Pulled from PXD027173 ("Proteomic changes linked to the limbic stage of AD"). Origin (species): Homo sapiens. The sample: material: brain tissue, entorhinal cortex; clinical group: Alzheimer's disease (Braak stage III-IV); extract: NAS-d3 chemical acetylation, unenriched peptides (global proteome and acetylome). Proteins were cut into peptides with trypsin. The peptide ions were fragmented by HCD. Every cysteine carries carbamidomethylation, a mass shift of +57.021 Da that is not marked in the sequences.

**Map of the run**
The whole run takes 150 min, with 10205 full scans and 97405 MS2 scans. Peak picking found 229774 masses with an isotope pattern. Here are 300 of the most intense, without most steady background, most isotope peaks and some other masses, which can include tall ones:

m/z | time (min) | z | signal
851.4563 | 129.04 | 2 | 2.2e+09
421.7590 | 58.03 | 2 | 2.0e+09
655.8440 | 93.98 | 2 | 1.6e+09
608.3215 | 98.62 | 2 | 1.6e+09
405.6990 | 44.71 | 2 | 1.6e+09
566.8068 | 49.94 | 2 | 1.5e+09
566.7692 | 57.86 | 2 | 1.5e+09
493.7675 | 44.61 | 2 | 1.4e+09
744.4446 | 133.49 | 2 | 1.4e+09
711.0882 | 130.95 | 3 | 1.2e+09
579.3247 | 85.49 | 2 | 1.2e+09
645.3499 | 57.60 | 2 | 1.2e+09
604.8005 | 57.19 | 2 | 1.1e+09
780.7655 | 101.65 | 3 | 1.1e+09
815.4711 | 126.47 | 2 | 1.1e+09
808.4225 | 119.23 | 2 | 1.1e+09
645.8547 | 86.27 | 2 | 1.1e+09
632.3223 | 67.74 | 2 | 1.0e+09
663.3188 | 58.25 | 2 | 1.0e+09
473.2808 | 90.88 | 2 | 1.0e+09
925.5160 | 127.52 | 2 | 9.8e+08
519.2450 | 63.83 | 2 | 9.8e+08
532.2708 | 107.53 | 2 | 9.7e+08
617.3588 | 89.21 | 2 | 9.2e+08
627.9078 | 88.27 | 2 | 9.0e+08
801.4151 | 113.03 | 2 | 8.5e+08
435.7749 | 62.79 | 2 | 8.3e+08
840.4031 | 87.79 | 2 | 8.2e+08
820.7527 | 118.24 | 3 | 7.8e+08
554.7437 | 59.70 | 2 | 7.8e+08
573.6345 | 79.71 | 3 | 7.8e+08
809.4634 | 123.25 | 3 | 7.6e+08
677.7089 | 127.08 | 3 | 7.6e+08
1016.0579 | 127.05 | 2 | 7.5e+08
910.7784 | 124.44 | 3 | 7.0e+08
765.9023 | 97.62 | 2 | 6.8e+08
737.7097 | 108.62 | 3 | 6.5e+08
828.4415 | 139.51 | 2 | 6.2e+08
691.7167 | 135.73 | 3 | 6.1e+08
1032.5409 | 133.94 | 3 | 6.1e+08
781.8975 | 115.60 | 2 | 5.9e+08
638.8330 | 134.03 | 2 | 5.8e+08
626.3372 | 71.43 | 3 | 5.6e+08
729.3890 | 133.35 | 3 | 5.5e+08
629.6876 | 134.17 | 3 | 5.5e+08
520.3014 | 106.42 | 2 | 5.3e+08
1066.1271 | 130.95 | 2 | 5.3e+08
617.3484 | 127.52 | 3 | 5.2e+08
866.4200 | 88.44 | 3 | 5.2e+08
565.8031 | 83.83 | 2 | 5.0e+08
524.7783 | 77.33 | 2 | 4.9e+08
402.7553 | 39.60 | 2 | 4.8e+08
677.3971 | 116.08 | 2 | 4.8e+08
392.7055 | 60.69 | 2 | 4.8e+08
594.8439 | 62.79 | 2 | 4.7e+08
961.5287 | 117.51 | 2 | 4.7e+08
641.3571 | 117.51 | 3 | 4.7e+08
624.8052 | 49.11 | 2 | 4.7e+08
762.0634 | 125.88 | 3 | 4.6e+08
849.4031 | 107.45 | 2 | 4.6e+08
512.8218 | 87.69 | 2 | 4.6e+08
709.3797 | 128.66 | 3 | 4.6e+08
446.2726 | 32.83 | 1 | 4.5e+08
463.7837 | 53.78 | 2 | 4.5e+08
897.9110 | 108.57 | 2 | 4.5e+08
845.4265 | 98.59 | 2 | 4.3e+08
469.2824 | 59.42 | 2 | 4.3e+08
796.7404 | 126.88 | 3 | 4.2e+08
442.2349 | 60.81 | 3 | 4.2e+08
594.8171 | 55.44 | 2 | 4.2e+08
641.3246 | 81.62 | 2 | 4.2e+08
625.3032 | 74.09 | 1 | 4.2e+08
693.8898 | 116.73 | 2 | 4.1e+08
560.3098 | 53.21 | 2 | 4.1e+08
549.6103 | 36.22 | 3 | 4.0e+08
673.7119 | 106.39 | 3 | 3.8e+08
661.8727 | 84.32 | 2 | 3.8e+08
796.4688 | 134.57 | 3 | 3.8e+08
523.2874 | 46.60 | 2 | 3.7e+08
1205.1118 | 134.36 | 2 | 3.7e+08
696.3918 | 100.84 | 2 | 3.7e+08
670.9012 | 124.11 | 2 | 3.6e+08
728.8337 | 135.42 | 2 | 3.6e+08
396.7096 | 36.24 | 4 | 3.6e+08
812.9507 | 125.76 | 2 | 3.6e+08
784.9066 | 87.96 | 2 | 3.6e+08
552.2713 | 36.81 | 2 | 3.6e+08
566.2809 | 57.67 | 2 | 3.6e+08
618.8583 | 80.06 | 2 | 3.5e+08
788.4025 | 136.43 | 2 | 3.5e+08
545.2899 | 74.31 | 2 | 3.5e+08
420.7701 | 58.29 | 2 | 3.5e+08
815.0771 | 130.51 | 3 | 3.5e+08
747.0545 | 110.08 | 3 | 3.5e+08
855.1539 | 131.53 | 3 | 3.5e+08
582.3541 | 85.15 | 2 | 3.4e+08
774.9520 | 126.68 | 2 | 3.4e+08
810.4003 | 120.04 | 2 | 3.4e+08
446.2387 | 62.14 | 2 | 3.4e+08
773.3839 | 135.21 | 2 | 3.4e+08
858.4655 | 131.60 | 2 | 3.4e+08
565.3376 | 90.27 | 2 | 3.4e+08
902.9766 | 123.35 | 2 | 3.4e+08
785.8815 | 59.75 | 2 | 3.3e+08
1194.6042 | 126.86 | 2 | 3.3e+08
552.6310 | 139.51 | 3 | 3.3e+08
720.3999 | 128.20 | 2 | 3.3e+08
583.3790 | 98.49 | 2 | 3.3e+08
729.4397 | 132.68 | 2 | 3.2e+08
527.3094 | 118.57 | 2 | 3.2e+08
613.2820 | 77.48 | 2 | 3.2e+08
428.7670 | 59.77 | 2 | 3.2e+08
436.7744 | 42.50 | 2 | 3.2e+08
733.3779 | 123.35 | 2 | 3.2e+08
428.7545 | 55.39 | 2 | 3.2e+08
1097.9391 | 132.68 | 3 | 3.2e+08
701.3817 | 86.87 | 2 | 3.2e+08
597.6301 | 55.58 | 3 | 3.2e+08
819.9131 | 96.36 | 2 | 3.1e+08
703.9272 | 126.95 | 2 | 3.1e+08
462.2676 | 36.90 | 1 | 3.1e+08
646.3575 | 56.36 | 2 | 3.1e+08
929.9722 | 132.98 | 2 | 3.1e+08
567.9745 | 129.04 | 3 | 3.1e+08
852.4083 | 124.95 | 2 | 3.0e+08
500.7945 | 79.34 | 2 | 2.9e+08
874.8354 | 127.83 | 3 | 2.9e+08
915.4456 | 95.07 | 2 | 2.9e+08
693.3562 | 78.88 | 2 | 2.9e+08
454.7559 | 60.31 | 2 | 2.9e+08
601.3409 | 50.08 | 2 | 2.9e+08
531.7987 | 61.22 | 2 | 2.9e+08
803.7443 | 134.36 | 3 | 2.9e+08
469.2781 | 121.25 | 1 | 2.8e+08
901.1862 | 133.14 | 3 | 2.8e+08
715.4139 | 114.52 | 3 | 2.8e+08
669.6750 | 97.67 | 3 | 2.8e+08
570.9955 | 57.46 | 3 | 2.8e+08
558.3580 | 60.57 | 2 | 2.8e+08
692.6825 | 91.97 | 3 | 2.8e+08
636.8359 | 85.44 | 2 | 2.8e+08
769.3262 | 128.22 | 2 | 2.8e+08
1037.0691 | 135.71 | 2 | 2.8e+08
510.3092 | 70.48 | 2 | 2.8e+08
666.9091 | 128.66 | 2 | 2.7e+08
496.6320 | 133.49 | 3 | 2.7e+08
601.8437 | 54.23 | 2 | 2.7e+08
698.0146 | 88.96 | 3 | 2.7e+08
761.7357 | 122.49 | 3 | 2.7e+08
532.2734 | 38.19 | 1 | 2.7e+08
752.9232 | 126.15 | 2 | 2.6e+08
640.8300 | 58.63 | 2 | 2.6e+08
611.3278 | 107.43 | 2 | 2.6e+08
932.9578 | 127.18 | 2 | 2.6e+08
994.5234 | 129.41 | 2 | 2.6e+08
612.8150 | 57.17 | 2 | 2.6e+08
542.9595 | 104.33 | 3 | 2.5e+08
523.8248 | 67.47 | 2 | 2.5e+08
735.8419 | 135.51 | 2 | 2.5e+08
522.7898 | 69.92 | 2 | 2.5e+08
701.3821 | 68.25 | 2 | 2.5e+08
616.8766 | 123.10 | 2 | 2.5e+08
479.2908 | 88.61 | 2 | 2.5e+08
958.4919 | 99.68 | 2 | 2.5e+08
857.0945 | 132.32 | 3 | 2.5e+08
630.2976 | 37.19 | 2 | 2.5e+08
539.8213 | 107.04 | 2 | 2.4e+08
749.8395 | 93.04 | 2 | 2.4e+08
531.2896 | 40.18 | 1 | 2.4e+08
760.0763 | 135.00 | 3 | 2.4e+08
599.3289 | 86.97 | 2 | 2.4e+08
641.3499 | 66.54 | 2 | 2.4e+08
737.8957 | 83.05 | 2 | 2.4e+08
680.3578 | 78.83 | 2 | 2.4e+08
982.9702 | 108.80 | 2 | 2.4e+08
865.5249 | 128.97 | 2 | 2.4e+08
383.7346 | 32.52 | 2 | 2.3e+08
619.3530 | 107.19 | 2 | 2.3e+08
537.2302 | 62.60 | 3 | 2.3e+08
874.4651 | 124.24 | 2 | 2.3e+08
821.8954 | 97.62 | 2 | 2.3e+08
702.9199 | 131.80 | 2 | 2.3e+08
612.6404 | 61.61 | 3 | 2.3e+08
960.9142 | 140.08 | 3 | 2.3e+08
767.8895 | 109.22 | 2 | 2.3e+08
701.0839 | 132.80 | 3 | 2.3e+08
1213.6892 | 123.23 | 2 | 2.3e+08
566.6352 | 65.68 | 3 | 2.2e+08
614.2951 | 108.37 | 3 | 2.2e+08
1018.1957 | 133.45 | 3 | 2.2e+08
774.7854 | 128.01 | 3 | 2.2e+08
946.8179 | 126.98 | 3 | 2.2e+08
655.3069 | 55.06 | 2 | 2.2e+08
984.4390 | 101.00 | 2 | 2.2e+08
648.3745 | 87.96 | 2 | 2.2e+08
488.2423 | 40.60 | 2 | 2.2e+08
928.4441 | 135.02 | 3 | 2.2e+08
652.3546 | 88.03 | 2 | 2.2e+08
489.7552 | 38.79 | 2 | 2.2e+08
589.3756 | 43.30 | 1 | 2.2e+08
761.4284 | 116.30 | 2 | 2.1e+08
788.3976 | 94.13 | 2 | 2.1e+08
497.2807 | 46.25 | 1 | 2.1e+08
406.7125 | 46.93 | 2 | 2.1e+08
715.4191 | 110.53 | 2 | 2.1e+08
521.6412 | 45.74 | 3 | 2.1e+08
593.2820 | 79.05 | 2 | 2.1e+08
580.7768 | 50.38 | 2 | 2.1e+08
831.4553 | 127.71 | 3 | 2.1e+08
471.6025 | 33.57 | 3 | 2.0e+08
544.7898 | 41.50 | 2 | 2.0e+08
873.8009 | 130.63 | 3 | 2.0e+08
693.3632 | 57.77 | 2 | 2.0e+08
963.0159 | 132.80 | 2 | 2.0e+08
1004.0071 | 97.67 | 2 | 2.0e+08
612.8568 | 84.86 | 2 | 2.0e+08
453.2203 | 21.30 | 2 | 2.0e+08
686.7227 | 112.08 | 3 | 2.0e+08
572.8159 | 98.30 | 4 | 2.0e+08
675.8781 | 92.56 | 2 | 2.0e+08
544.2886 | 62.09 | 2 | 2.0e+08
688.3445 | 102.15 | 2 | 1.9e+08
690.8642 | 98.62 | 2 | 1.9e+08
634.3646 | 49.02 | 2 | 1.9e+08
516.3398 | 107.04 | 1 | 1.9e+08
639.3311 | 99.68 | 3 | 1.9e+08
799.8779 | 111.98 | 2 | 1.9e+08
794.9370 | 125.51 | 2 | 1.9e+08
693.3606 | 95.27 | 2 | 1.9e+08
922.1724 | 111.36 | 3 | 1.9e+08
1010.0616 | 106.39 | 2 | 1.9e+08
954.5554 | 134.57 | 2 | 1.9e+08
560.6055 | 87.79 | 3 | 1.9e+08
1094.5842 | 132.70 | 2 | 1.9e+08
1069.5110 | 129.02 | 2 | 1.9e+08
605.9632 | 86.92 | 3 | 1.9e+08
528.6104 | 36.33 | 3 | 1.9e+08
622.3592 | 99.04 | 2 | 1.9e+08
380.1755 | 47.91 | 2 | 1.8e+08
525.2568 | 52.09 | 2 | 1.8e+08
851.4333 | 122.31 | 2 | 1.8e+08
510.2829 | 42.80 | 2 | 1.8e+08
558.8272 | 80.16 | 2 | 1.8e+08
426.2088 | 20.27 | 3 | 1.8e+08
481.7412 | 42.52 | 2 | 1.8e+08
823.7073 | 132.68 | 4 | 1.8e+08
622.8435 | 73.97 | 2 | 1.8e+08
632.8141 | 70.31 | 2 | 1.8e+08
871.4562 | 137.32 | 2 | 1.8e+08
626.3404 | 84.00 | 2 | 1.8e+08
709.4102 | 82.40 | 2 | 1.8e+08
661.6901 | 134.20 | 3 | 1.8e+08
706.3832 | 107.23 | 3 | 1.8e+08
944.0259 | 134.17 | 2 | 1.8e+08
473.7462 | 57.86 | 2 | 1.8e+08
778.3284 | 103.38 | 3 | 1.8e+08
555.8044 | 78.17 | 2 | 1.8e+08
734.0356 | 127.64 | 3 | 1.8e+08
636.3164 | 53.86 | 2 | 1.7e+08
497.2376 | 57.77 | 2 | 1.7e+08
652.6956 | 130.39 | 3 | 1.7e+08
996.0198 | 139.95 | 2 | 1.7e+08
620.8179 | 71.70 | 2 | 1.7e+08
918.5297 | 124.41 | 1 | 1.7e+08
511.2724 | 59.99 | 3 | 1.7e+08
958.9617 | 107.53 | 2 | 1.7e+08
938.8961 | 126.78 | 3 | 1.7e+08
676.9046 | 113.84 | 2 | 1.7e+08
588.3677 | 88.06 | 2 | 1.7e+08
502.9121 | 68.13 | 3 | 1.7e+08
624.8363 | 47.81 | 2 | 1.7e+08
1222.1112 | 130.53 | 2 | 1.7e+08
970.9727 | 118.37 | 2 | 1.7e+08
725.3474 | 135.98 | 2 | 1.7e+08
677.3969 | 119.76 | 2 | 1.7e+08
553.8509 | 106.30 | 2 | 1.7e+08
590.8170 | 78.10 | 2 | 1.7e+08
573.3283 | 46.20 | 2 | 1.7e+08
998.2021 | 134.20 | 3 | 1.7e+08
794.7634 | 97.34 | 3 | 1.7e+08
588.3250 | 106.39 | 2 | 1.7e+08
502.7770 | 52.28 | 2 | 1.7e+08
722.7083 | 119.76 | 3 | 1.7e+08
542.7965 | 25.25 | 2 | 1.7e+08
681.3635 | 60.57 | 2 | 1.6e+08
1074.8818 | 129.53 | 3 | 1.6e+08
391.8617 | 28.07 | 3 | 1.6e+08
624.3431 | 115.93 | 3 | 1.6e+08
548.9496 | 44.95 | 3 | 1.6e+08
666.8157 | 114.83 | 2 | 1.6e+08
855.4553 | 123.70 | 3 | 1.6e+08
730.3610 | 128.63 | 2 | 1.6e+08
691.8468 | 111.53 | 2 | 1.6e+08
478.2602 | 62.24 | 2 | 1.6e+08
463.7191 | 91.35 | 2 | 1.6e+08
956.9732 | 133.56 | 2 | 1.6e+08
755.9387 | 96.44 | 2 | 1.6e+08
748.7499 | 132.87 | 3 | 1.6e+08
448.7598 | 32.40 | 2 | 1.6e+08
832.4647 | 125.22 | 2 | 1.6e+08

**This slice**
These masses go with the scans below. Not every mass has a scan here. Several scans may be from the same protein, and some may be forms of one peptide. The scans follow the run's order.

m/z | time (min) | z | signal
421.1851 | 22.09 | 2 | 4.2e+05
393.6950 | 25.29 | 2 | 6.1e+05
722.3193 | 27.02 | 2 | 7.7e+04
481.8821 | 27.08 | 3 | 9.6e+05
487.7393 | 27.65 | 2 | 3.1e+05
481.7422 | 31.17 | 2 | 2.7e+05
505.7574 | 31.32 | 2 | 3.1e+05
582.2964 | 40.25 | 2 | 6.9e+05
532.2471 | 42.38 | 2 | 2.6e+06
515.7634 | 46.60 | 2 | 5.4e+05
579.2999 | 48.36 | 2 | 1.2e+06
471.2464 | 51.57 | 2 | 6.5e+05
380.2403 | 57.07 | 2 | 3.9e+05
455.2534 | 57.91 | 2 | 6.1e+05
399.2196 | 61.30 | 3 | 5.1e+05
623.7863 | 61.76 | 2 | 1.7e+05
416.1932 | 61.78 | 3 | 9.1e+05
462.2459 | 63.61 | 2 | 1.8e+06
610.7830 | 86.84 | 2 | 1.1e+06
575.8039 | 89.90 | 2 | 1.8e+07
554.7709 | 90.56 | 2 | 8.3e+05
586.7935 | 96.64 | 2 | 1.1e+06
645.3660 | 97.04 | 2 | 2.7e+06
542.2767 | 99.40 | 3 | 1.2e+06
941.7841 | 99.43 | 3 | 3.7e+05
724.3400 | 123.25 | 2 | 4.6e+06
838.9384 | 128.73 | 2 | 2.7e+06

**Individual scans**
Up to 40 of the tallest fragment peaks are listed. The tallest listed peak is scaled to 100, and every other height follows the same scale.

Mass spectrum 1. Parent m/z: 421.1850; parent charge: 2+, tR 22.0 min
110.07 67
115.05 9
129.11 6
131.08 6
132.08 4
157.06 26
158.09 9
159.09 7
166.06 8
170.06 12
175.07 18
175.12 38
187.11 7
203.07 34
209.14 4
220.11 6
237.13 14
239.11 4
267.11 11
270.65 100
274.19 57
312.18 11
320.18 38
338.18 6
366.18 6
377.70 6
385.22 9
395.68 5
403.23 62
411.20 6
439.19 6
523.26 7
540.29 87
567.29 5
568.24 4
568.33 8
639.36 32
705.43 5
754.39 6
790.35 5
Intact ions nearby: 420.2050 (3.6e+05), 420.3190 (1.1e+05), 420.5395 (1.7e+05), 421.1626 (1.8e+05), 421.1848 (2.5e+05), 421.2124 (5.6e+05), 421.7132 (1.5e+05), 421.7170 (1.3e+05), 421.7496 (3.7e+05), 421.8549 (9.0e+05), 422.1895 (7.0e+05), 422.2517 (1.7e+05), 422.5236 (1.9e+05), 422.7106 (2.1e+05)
Top candidate: NCGSFTR (weak)
Assignments:
175.12	y1
567.29	y5
158.09	y1-NH3

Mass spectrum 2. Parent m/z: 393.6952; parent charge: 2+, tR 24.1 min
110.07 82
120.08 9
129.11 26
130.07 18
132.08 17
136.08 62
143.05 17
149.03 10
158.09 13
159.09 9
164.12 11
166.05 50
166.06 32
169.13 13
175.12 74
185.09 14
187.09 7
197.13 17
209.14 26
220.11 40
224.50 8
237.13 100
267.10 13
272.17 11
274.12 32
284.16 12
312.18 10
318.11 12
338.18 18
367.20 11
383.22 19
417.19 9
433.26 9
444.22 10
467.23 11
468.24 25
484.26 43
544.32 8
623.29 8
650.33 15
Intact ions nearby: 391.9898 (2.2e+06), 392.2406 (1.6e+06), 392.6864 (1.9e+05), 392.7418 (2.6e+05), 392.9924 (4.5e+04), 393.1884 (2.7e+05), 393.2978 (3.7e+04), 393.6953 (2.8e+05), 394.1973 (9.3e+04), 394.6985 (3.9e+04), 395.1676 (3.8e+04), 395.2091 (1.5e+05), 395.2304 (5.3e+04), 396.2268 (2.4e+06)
Top candidate: VHPVSTM(ox) (very strong)
Assignments:
166.05	y1
267.10	y2
237.13	b2
433.26	b4
209.14	a2
284.16	internal-PVS
110.07	imm. H

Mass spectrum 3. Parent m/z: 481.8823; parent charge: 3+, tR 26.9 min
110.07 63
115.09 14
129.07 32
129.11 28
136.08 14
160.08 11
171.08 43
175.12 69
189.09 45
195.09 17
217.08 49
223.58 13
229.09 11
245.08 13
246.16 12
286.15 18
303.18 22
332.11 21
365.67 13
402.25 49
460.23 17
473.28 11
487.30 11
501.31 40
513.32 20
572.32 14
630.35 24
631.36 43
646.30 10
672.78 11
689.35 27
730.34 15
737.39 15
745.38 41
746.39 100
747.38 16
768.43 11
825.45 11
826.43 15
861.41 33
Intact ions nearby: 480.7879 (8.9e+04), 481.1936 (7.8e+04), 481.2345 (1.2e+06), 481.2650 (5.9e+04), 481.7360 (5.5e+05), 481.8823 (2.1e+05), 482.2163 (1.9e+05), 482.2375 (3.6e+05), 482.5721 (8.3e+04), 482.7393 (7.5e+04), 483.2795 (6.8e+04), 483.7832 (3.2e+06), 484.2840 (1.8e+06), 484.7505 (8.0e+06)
Top candidate: VDCDQHSDIAQR (strong)
Assignments:
175.12	y1
303.18	y2
487.30	y4
689.35	y6
672.78	y11^2
286.15	y2-NH3
110.07	imm. H

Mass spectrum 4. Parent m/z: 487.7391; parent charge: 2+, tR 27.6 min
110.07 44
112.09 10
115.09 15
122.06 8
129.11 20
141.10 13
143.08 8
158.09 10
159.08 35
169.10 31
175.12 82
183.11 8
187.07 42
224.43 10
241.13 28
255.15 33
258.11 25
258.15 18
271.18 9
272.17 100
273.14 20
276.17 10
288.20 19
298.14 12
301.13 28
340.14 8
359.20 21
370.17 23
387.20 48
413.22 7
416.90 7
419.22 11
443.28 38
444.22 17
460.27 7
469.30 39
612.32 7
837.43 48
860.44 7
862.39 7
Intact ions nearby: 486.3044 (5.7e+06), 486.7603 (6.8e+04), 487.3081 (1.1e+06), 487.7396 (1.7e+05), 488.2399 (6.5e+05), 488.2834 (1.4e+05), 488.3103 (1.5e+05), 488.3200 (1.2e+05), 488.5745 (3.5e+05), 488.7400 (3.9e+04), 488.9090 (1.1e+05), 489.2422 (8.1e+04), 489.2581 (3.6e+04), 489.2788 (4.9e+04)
Top candidate: unidentified

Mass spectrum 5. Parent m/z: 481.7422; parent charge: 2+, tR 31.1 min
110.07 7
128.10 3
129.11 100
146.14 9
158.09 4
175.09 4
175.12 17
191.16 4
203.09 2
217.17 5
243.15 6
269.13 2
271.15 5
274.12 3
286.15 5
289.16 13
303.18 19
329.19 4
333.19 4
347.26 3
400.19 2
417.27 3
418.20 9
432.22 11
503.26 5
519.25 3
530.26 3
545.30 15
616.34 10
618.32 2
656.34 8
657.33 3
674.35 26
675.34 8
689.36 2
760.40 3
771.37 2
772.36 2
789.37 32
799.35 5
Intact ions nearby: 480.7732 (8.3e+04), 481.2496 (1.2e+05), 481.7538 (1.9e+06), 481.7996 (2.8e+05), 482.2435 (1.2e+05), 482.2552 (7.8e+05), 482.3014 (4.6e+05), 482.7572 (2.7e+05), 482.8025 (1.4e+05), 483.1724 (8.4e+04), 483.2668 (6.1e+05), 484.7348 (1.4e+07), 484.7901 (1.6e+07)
Top candidate: MAAAVADGTR (strong)
Assignments:
175.12	y1
333.19	y3
519.25	y5
618.32	y6
689.36	y7
760.40	y8
203.09	b2
274.12	b3
158.09	y1-NH3
175.09	a2

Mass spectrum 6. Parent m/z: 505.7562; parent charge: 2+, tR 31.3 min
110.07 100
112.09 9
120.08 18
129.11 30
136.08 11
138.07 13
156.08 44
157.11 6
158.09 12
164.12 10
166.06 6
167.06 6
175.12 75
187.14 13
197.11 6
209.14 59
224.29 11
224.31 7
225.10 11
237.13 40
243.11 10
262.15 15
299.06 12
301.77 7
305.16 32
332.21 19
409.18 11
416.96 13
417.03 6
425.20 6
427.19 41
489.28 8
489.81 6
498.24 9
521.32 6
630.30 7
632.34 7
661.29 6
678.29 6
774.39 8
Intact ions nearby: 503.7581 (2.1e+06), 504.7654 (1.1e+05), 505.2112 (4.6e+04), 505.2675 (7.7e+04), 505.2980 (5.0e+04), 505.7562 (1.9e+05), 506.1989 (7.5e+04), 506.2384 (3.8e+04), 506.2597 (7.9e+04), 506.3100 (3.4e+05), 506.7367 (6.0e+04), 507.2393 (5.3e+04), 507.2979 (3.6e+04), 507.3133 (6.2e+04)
Top candidate: HVIYAPSSH (very strong)
Assignments:
156.08	y1
243.11	y2
427.19	y4
498.24	y5
661.29	y6
774.39	y7
237.13	b2
138.07	y1-H2O
225.10	y2-H2O
409.18	y4-H2O
332.21	b3-H2O
209.14	a2
110.07	imm. H
136.08	imm. Y

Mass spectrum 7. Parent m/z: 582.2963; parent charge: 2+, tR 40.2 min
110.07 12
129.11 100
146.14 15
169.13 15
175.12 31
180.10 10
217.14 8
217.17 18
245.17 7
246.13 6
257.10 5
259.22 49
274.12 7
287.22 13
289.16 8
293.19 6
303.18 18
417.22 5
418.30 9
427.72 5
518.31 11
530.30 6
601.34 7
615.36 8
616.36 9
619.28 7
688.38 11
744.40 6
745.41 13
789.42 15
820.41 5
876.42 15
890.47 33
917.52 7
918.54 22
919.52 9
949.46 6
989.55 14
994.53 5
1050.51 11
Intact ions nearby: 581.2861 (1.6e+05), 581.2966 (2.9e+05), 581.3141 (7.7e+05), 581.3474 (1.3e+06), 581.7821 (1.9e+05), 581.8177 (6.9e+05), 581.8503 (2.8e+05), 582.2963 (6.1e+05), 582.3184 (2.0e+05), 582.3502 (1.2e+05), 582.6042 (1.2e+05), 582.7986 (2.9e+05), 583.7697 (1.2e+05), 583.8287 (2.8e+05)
Top candidate: ICTTSAIQNR (very strong)
Assignments:
175.12	y1
289.16	y2
417.22	y3
530.30	y4
601.34	y5
688.38	y6
789.42	y7
890.47	y8
1050.51	y9
274.12	b2
246.13	a2

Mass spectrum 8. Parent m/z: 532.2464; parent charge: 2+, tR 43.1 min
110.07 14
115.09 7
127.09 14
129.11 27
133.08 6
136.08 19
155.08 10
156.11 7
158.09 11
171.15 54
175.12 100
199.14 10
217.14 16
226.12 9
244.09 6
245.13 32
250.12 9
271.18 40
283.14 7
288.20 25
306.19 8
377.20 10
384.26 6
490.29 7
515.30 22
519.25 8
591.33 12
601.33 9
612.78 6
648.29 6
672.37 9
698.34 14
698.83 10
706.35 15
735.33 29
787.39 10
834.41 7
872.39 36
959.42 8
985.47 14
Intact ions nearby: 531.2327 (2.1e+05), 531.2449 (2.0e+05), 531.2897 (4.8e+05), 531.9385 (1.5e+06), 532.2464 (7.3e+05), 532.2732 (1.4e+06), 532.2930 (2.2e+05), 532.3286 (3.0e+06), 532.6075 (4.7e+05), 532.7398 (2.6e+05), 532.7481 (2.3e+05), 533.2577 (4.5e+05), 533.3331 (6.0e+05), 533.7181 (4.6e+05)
Top candidate: NDQDTLMAR (very strong)
Assignments:
175.12	y1
377.20	y3
490.29	y4
591.33	y5
706.35	y6
834.41	y7
158.09	y1-NH3

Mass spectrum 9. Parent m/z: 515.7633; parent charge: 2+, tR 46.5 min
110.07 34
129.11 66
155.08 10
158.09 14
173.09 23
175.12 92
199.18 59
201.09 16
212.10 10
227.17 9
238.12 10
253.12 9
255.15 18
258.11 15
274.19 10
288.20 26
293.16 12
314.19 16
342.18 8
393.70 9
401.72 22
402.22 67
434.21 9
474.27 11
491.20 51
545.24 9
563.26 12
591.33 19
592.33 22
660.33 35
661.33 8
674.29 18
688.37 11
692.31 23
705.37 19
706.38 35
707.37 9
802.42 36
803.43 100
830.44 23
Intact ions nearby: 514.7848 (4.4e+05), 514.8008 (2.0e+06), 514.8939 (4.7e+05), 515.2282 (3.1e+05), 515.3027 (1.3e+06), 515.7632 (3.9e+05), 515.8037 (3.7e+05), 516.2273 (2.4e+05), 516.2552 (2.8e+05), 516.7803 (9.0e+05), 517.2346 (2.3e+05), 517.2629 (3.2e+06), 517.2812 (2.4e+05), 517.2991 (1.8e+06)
Top candidate: AEGLGEAEVR (very strong)
Assignments:
175.12	y1
274.19	y2
474.27	y4
660.33	y6
830.44	y8
201.09	b2
258.11	b3
158.09	y1-NH3
173.09	a2

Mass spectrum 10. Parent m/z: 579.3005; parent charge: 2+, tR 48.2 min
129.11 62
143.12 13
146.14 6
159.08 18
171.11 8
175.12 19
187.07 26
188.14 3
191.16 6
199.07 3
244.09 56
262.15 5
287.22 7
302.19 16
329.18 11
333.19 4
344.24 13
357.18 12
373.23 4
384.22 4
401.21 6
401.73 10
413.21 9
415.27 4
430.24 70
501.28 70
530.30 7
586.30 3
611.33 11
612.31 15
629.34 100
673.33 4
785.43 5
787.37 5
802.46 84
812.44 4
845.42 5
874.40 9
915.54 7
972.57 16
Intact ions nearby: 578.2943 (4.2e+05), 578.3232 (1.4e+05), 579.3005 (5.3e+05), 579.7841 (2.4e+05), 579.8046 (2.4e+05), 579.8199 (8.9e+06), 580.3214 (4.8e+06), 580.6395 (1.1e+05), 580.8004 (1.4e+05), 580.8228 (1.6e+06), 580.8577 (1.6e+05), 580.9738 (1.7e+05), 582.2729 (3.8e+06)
Top candidate: GLLSNSGQPER (strong)
Assignments:
175.12	y1
401.21	y3
586.30	y5
673.33	y6
787.37	y7
874.40	y8
171.11	b2
143.12	a2

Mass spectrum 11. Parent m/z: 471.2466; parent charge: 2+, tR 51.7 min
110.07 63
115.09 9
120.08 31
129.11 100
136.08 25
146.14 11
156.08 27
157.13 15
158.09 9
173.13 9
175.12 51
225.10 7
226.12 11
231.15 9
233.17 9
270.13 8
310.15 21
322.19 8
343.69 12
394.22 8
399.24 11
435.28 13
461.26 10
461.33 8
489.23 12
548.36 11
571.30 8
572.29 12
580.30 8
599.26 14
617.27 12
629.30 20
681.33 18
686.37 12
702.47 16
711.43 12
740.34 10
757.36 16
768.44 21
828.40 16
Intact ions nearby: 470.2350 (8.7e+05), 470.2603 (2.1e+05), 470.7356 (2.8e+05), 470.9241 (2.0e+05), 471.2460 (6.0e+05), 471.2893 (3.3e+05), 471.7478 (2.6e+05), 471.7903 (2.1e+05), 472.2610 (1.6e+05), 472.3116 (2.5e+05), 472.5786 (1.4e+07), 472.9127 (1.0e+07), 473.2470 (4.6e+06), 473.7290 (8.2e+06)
Top candidate: IAQGSYFR (very strong)
Assignments:
175.12	y1
322.19	y2
629.30	y5
757.36	y6
828.40	y7
158.09	y1-NH3
740.34	y6-NH3
157.13	a2
120.08	imm. F
136.08	imm. Y

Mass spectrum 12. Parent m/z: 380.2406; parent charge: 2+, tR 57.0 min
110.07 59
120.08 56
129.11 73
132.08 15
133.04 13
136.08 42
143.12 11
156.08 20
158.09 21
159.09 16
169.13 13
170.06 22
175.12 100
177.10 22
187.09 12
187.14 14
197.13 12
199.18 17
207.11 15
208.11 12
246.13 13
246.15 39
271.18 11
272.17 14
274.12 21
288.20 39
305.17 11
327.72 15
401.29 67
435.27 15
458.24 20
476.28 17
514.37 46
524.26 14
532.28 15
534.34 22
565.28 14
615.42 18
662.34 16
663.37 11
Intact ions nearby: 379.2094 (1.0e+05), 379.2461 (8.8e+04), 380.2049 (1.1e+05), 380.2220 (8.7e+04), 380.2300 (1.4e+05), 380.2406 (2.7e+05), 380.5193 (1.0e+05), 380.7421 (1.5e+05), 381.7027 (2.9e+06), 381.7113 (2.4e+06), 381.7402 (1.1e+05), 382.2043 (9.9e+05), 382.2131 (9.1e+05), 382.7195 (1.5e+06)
Top candidate: SGTLLLR (very strong)
Assignments:
175.12	y1
288.20	y2
401.29	y3
514.37	y4
615.42	y5
158.09	y1-NH3
271.18	y2-NH3
327.72	y6-H2O^2

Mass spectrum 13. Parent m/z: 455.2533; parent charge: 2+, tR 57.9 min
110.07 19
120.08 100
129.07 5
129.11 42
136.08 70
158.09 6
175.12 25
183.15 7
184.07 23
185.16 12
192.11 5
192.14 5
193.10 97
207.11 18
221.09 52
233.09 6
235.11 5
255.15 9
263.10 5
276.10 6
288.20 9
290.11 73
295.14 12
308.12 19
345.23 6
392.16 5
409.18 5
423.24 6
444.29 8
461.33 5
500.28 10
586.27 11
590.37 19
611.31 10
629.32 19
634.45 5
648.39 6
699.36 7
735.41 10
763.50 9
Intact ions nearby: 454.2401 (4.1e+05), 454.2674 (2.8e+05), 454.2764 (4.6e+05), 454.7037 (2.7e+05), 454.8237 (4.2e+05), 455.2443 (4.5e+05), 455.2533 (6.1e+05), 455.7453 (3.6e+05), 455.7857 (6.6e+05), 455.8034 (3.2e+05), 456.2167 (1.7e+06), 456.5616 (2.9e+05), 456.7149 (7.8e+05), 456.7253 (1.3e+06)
Top candidate: LPLGPCPR (strong)
Assignments:
175.12	y1
586.27	y5
699.36	y6
158.09	y1-NH3
255.15	y2-NH3
183.15	a2
Likely co-fragmented peptide: SSSGFVGLR, charge 2, m/z 455.24; its peaks: y2 288.20, y3 345.23, y4 444.29, y6 648.39, y7 735.41

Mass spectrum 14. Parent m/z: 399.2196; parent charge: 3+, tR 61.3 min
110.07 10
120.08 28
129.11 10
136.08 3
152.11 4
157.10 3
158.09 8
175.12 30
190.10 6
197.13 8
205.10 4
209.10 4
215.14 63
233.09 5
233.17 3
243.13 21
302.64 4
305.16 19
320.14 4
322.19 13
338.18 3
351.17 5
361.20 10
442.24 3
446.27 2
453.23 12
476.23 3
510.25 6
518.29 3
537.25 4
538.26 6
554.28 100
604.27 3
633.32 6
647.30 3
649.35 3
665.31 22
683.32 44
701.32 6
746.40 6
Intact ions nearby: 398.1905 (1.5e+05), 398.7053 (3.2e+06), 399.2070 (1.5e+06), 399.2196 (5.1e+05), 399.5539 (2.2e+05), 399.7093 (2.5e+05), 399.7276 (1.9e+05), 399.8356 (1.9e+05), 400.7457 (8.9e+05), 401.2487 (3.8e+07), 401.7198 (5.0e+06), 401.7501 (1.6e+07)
Top candidate: LQAHLDELTR (strong)
Assignments:
175.12	y1
518.29	y4
633.32	y5
746.40	y6
442.24	y7^2
158.09	y1-NH3
110.07	imm. H

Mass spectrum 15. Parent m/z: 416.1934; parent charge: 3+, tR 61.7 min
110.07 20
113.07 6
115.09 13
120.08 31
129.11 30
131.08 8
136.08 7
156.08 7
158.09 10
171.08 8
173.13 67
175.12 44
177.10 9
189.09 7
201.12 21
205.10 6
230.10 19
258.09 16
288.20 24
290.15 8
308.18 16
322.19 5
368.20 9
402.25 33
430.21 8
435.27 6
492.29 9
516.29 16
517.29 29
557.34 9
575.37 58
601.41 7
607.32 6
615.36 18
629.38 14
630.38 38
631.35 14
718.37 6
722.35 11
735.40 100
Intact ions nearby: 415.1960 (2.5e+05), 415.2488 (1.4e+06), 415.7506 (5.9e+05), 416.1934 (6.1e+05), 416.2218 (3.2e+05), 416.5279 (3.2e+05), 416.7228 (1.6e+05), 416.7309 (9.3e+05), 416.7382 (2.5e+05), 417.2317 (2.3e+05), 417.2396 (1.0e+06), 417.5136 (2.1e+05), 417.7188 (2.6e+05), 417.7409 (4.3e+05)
Top candidate: NCLHDDGFLR (very strong)
Assignments:
175.12	y1
288.20	y2
435.27	y3
492.29	y4
607.32	y5
722.35	y6
430.21	y7^2
158.09	y1-NH3
110.07	imm. H
120.08	imm. F

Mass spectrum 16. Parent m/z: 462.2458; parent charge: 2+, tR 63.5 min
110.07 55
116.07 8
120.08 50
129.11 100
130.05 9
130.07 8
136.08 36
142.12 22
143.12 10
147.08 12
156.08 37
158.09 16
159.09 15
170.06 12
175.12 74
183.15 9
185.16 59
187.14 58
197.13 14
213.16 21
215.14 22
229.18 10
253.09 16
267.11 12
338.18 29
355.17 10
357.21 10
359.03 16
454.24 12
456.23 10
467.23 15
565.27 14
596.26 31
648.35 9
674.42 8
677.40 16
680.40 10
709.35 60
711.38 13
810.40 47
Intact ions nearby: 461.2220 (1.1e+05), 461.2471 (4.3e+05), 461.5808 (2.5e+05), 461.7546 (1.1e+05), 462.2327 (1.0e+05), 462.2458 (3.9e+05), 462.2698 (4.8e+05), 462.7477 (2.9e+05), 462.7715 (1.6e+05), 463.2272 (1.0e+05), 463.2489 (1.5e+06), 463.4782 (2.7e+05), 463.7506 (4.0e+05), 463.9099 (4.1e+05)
Top candidate: ITLEEYR (very strong)
Assignments:
175.12	y1
338.18	y2
467.23	y3
596.26	y4
709.35	y5
810.40	y6
215.14	b2
158.09	y1-NH3
197.13	b2-H2O
187.14	a2
136.08	imm. Y

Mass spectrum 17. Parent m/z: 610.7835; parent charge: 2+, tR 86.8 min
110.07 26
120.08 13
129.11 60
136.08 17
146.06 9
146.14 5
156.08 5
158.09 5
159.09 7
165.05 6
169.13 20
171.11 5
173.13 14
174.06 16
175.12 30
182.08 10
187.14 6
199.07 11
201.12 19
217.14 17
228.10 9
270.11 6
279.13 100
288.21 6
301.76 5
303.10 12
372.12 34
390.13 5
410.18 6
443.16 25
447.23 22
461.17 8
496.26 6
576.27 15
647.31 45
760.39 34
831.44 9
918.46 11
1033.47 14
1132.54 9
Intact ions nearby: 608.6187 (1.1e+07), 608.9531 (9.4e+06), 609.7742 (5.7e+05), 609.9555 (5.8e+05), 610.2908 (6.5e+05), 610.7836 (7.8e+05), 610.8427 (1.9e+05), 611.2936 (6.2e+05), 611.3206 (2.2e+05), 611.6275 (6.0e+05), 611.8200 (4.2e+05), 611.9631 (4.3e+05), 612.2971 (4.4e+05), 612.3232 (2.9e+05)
Top candidate: (ac)-MESAIAEGGASR (very strong)
Assignments:
175.12	y1
447.23	y5
576.27	y6
647.31	y7
760.39	y8
831.44	y9
918.46	y10
174.06	b1
303.10	b2
390.13	b3
461.17	b4
158.09	y1-NH3
372.12	b3-H2O
443.16	b4-H2O
146.06	a1

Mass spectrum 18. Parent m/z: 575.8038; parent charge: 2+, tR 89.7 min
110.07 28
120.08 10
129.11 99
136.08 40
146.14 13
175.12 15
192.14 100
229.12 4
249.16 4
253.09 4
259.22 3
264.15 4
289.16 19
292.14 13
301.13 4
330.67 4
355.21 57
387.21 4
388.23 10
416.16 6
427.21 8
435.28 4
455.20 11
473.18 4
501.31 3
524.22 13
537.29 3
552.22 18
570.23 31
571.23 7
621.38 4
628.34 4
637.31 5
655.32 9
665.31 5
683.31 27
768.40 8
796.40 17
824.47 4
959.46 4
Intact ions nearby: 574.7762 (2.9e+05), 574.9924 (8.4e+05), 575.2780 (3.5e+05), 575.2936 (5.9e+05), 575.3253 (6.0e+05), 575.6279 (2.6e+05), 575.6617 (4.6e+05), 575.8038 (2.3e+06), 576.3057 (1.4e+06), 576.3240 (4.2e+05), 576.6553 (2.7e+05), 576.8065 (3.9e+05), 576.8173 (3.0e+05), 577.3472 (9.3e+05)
Top candidate: RTPLLS(ph)DIR (moderate)
Assignments:
175.12	y1
570.23	y4
683.31	y5
796.40	y6
552.22	y4-H2O
665.31	y5-H2O
959.46	b8-NH3

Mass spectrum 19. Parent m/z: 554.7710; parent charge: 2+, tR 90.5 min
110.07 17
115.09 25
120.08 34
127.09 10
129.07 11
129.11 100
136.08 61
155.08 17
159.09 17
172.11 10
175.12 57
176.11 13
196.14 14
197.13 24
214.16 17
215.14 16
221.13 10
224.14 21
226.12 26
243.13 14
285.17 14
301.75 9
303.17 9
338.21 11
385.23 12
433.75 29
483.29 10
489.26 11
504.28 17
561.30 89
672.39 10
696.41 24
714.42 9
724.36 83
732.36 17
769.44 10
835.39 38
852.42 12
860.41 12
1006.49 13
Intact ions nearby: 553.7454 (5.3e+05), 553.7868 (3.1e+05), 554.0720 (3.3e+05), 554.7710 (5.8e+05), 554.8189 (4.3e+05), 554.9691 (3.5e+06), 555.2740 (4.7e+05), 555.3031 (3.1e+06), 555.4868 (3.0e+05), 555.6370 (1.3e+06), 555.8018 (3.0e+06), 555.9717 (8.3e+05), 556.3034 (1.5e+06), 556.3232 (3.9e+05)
Top candidate: FTQGWAGWR (moderate)
Assignments:
175.12	y1
489.26	y4
732.36	y6
860.41	y7
221.13	a2
120.08	imm. F
159.09	imm. W

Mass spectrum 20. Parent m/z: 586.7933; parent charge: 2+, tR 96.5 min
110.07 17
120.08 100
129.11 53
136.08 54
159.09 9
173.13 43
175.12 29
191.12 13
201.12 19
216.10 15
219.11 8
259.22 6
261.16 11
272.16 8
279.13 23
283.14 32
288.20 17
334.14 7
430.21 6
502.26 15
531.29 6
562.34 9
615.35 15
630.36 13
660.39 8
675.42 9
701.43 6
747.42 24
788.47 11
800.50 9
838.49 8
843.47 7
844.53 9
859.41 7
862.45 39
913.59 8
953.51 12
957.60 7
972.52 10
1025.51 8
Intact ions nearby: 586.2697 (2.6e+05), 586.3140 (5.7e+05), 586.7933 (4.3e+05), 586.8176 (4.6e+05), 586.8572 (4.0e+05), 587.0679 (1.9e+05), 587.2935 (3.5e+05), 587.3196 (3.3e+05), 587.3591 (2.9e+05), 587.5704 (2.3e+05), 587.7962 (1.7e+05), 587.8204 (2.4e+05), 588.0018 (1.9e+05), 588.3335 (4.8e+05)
Top candidate: FYDSGAIMLR (very strong)
Assignments:
175.12	y1
288.20	y2
660.39	y6
747.42	y7
862.45	y8
1025.51	y9
283.14	a2
216.10	internal-SGA
120.08	imm. F
136.08	imm. Y
Likely co-fragmented peptide: SIENVVQDLR, charge 2, m/z 586.82; its peaks: b2 201.12, y4 531.29, y5 630.36, y7 843.47, y8 972.52

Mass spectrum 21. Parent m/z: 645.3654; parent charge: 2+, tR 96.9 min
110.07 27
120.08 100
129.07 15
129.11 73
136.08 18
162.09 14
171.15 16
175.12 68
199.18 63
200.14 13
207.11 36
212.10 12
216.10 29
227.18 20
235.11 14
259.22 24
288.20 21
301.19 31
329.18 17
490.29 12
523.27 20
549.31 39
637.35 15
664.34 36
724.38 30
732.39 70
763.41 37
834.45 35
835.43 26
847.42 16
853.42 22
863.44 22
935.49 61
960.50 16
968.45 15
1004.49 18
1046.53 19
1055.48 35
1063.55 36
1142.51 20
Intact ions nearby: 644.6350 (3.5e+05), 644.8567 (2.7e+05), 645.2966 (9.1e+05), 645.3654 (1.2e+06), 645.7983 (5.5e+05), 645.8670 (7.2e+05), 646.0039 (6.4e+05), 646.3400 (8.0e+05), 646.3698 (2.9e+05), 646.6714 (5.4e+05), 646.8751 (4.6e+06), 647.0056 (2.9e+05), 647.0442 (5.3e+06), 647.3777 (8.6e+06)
Top candidate: IIQTAVDQFVR (very strong)
Assignments:
175.12	y1
549.31	y4
664.34	y5
763.41	y6
834.45	y7
935.49	y8
1063.55	y9
227.18	b2
1046.53	y9-NH3
523.27	y9-H2O^2
724.38	b7-NH3
199.18	a2
120.08	imm. F

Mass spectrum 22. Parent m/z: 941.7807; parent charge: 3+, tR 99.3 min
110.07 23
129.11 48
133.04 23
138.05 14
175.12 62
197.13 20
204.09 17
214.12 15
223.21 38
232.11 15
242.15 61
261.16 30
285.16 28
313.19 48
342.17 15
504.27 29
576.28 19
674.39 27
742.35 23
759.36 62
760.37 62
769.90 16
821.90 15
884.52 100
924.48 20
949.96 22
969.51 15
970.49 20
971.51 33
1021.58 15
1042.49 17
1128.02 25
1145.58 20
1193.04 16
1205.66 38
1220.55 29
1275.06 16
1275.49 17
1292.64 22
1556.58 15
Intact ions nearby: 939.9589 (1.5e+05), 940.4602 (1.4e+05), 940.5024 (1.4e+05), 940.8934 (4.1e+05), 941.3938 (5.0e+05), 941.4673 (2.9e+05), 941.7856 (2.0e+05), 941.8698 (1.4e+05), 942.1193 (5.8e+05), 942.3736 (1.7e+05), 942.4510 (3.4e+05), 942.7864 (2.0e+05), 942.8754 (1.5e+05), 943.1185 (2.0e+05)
Top candidate: AAVAAGGAGGGGEGSTDGGMSPSHPLGILTDR (strong)
Assignments:
175.12	y1
504.27	y4
674.39	y6
884.52	y8
1021.58	y9
1205.66	y11
1042.49	y21^2
1128.02	y24^2
1220.55	y27^2
242.15	b3
313.19	b4
110.07	imm. H

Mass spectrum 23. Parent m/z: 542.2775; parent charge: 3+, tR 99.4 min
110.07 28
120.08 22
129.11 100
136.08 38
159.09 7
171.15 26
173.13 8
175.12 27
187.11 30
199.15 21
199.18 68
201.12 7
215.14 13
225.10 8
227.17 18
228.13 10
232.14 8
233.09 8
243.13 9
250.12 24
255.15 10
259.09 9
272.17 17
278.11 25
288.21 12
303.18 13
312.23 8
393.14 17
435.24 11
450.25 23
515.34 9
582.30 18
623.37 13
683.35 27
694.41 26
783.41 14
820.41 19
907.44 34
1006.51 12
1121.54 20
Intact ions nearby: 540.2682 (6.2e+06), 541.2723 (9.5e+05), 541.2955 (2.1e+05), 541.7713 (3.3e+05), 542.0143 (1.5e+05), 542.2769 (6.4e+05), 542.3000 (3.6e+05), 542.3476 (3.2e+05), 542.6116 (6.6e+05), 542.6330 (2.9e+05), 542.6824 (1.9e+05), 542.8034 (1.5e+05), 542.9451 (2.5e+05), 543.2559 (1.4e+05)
Top candidate: LLNYDVSHTFYPR (very strong)
Assignments:
175.12	y1
272.17	y2
435.24	y3
582.30	y4
683.35	y5
820.41	y6
907.44	y7
1006.51	y8
1121.54	y9
227.17	b2
255.15	y2-NH3
199.18	a2
187.11	internal-VS
225.10	internal-SH
228.13	internal-LN
250.12	internal-NY-CO
278.11	internal-NY
393.14	internal-NYD
110.07	imm. H
120.08	imm. F
136.08	imm. Y

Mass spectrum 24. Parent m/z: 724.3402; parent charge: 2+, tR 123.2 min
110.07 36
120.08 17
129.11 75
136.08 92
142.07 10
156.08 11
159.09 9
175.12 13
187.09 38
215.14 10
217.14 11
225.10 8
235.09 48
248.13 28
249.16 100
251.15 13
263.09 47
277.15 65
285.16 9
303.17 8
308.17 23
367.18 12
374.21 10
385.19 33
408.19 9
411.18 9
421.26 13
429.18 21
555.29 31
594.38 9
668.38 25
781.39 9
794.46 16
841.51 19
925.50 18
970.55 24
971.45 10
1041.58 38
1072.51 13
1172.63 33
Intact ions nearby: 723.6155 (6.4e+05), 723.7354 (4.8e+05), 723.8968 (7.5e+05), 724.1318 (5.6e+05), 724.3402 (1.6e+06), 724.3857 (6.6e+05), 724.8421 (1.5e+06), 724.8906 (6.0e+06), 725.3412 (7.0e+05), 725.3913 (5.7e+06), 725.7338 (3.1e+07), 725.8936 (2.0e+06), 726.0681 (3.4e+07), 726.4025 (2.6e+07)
Top candidate: MMITSQDVLHSW (moderate)
Assignments:
429.18	y3
971.45	y8
1072.51	y9
263.09	b2
411.18	y3-H2O
235.09	a2
110.07	imm. H
159.09	imm. W

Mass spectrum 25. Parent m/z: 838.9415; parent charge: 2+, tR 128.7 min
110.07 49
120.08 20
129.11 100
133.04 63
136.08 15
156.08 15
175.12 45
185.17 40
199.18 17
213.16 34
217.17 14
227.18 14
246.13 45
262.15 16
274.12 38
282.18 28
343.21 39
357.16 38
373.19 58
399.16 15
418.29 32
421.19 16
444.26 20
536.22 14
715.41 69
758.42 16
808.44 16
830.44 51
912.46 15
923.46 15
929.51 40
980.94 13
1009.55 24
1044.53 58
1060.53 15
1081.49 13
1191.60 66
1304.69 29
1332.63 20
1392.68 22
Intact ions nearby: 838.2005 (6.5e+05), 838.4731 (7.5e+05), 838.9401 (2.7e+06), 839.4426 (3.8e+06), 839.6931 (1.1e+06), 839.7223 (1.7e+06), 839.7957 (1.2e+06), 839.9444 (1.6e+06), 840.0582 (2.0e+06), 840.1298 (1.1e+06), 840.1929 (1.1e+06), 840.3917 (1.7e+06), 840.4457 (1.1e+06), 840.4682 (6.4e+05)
Top candidate: VLCLFDVDGTLTPAR (very strong)
Assignments:
175.12	y1
343.21	y3
444.26	y4
715.41	y7
830.44	y8
929.51	y9
1044.53	y10
1191.60	y11
1304.69	y12
213.16	b2
373.19	b3
185.17	a2
246.13	internal-LC-CO
274.12	internal-LC
421.19	internal-CLF
536.22	internal-CLFD
120.08	imm. F
133.04	imm. C(cam)
Likely co-fragmented peptide: CPVTVCGDVHGQFHDLMELFR, charge 3, m/z 839.72; its peaks: b3 357.16, y6 808.44, y7 923.46, y8 1060.53, y11 1392.68

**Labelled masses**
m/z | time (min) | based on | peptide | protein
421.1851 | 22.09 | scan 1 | NCGSFTR (only a guess) | ACLY, if the peptide is right
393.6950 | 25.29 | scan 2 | VHPVSTM(ox) | LDHA (or a close relative)
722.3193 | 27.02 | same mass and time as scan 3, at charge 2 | VDCDQHSDIAQR | ERP44
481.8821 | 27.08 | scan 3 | VDCDQHSDIAQR | ERP44
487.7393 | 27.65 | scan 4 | not assigned | -
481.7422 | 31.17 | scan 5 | MAAAVADGTR | AKAP12
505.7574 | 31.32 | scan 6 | HVIYAPSSH | FOLH1B (or a close relative)
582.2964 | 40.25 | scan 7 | ICTTSAIQNR | ACLY
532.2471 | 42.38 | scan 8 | NDQDTLMAR | INPP4A
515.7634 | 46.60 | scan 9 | AEGLGEAEVR | WDR81
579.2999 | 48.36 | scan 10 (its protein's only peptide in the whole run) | GLLSNSGQPER | G3BP2 (rests on one peptide)
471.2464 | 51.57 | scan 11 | IAQGSYFR | DGKQ
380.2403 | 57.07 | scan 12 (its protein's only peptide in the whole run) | SGTLLLR | SBF2 (rests on one peptide)
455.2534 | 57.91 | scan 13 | LPLGPCPR | WDR81
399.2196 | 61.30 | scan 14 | LQAHLDELTR | ROBO2
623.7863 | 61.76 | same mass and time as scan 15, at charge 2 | NCLHDDGFLR | INPP4A
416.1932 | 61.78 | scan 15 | NCLHDDGFLR | INPP4A
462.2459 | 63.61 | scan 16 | ITLEEYR | TESC
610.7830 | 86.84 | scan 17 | (ac)-MESAIAEGGASR | EIF4G2
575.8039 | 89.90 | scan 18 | RTPLLS(ph)DIR (uncertain) | ITIH5, if the peptide is right
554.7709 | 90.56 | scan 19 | FTQGWAGWR (uncertain) | AKAP12, if the peptide is right
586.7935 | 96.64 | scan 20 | FYDSGAIMLR | RUNDC3A
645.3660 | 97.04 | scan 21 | IIQTAVDQFVR | AKAP12
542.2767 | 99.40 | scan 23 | LLNYDVSHTFYPR | NT5DC3
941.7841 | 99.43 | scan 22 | AAVAAGGAGGGGEGSTDGGMSPSHPLGILTDR | PPP1R3F
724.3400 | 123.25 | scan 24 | MMITSQDVLHSW (uncertain) | MT-CO2, if the peptide is right
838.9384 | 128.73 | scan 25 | VLCLFDVDGTLTPAR | PMM1

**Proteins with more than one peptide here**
- Scans 5 and 21: 2 peptides of A-kinase anchor protein 12 (AKAP12, Q02952). These scans cover residues 892-901 and 1553-1563 of its 1782 residues. Scan 19 may belong here too.
- Scans 8 and 15: 2 peptides of Inositol polyphosphate-4-phosphatase type I A (INPP4A, Q96PE3). These scans cover residues 500-508 and 695-704 of its 977 residues.
- Scans 9 and 13: 2 peptides of WD repeat-containing protein 81 (WDR81, Q562E7). These scans cover residues 71-88 of its 1941 residues.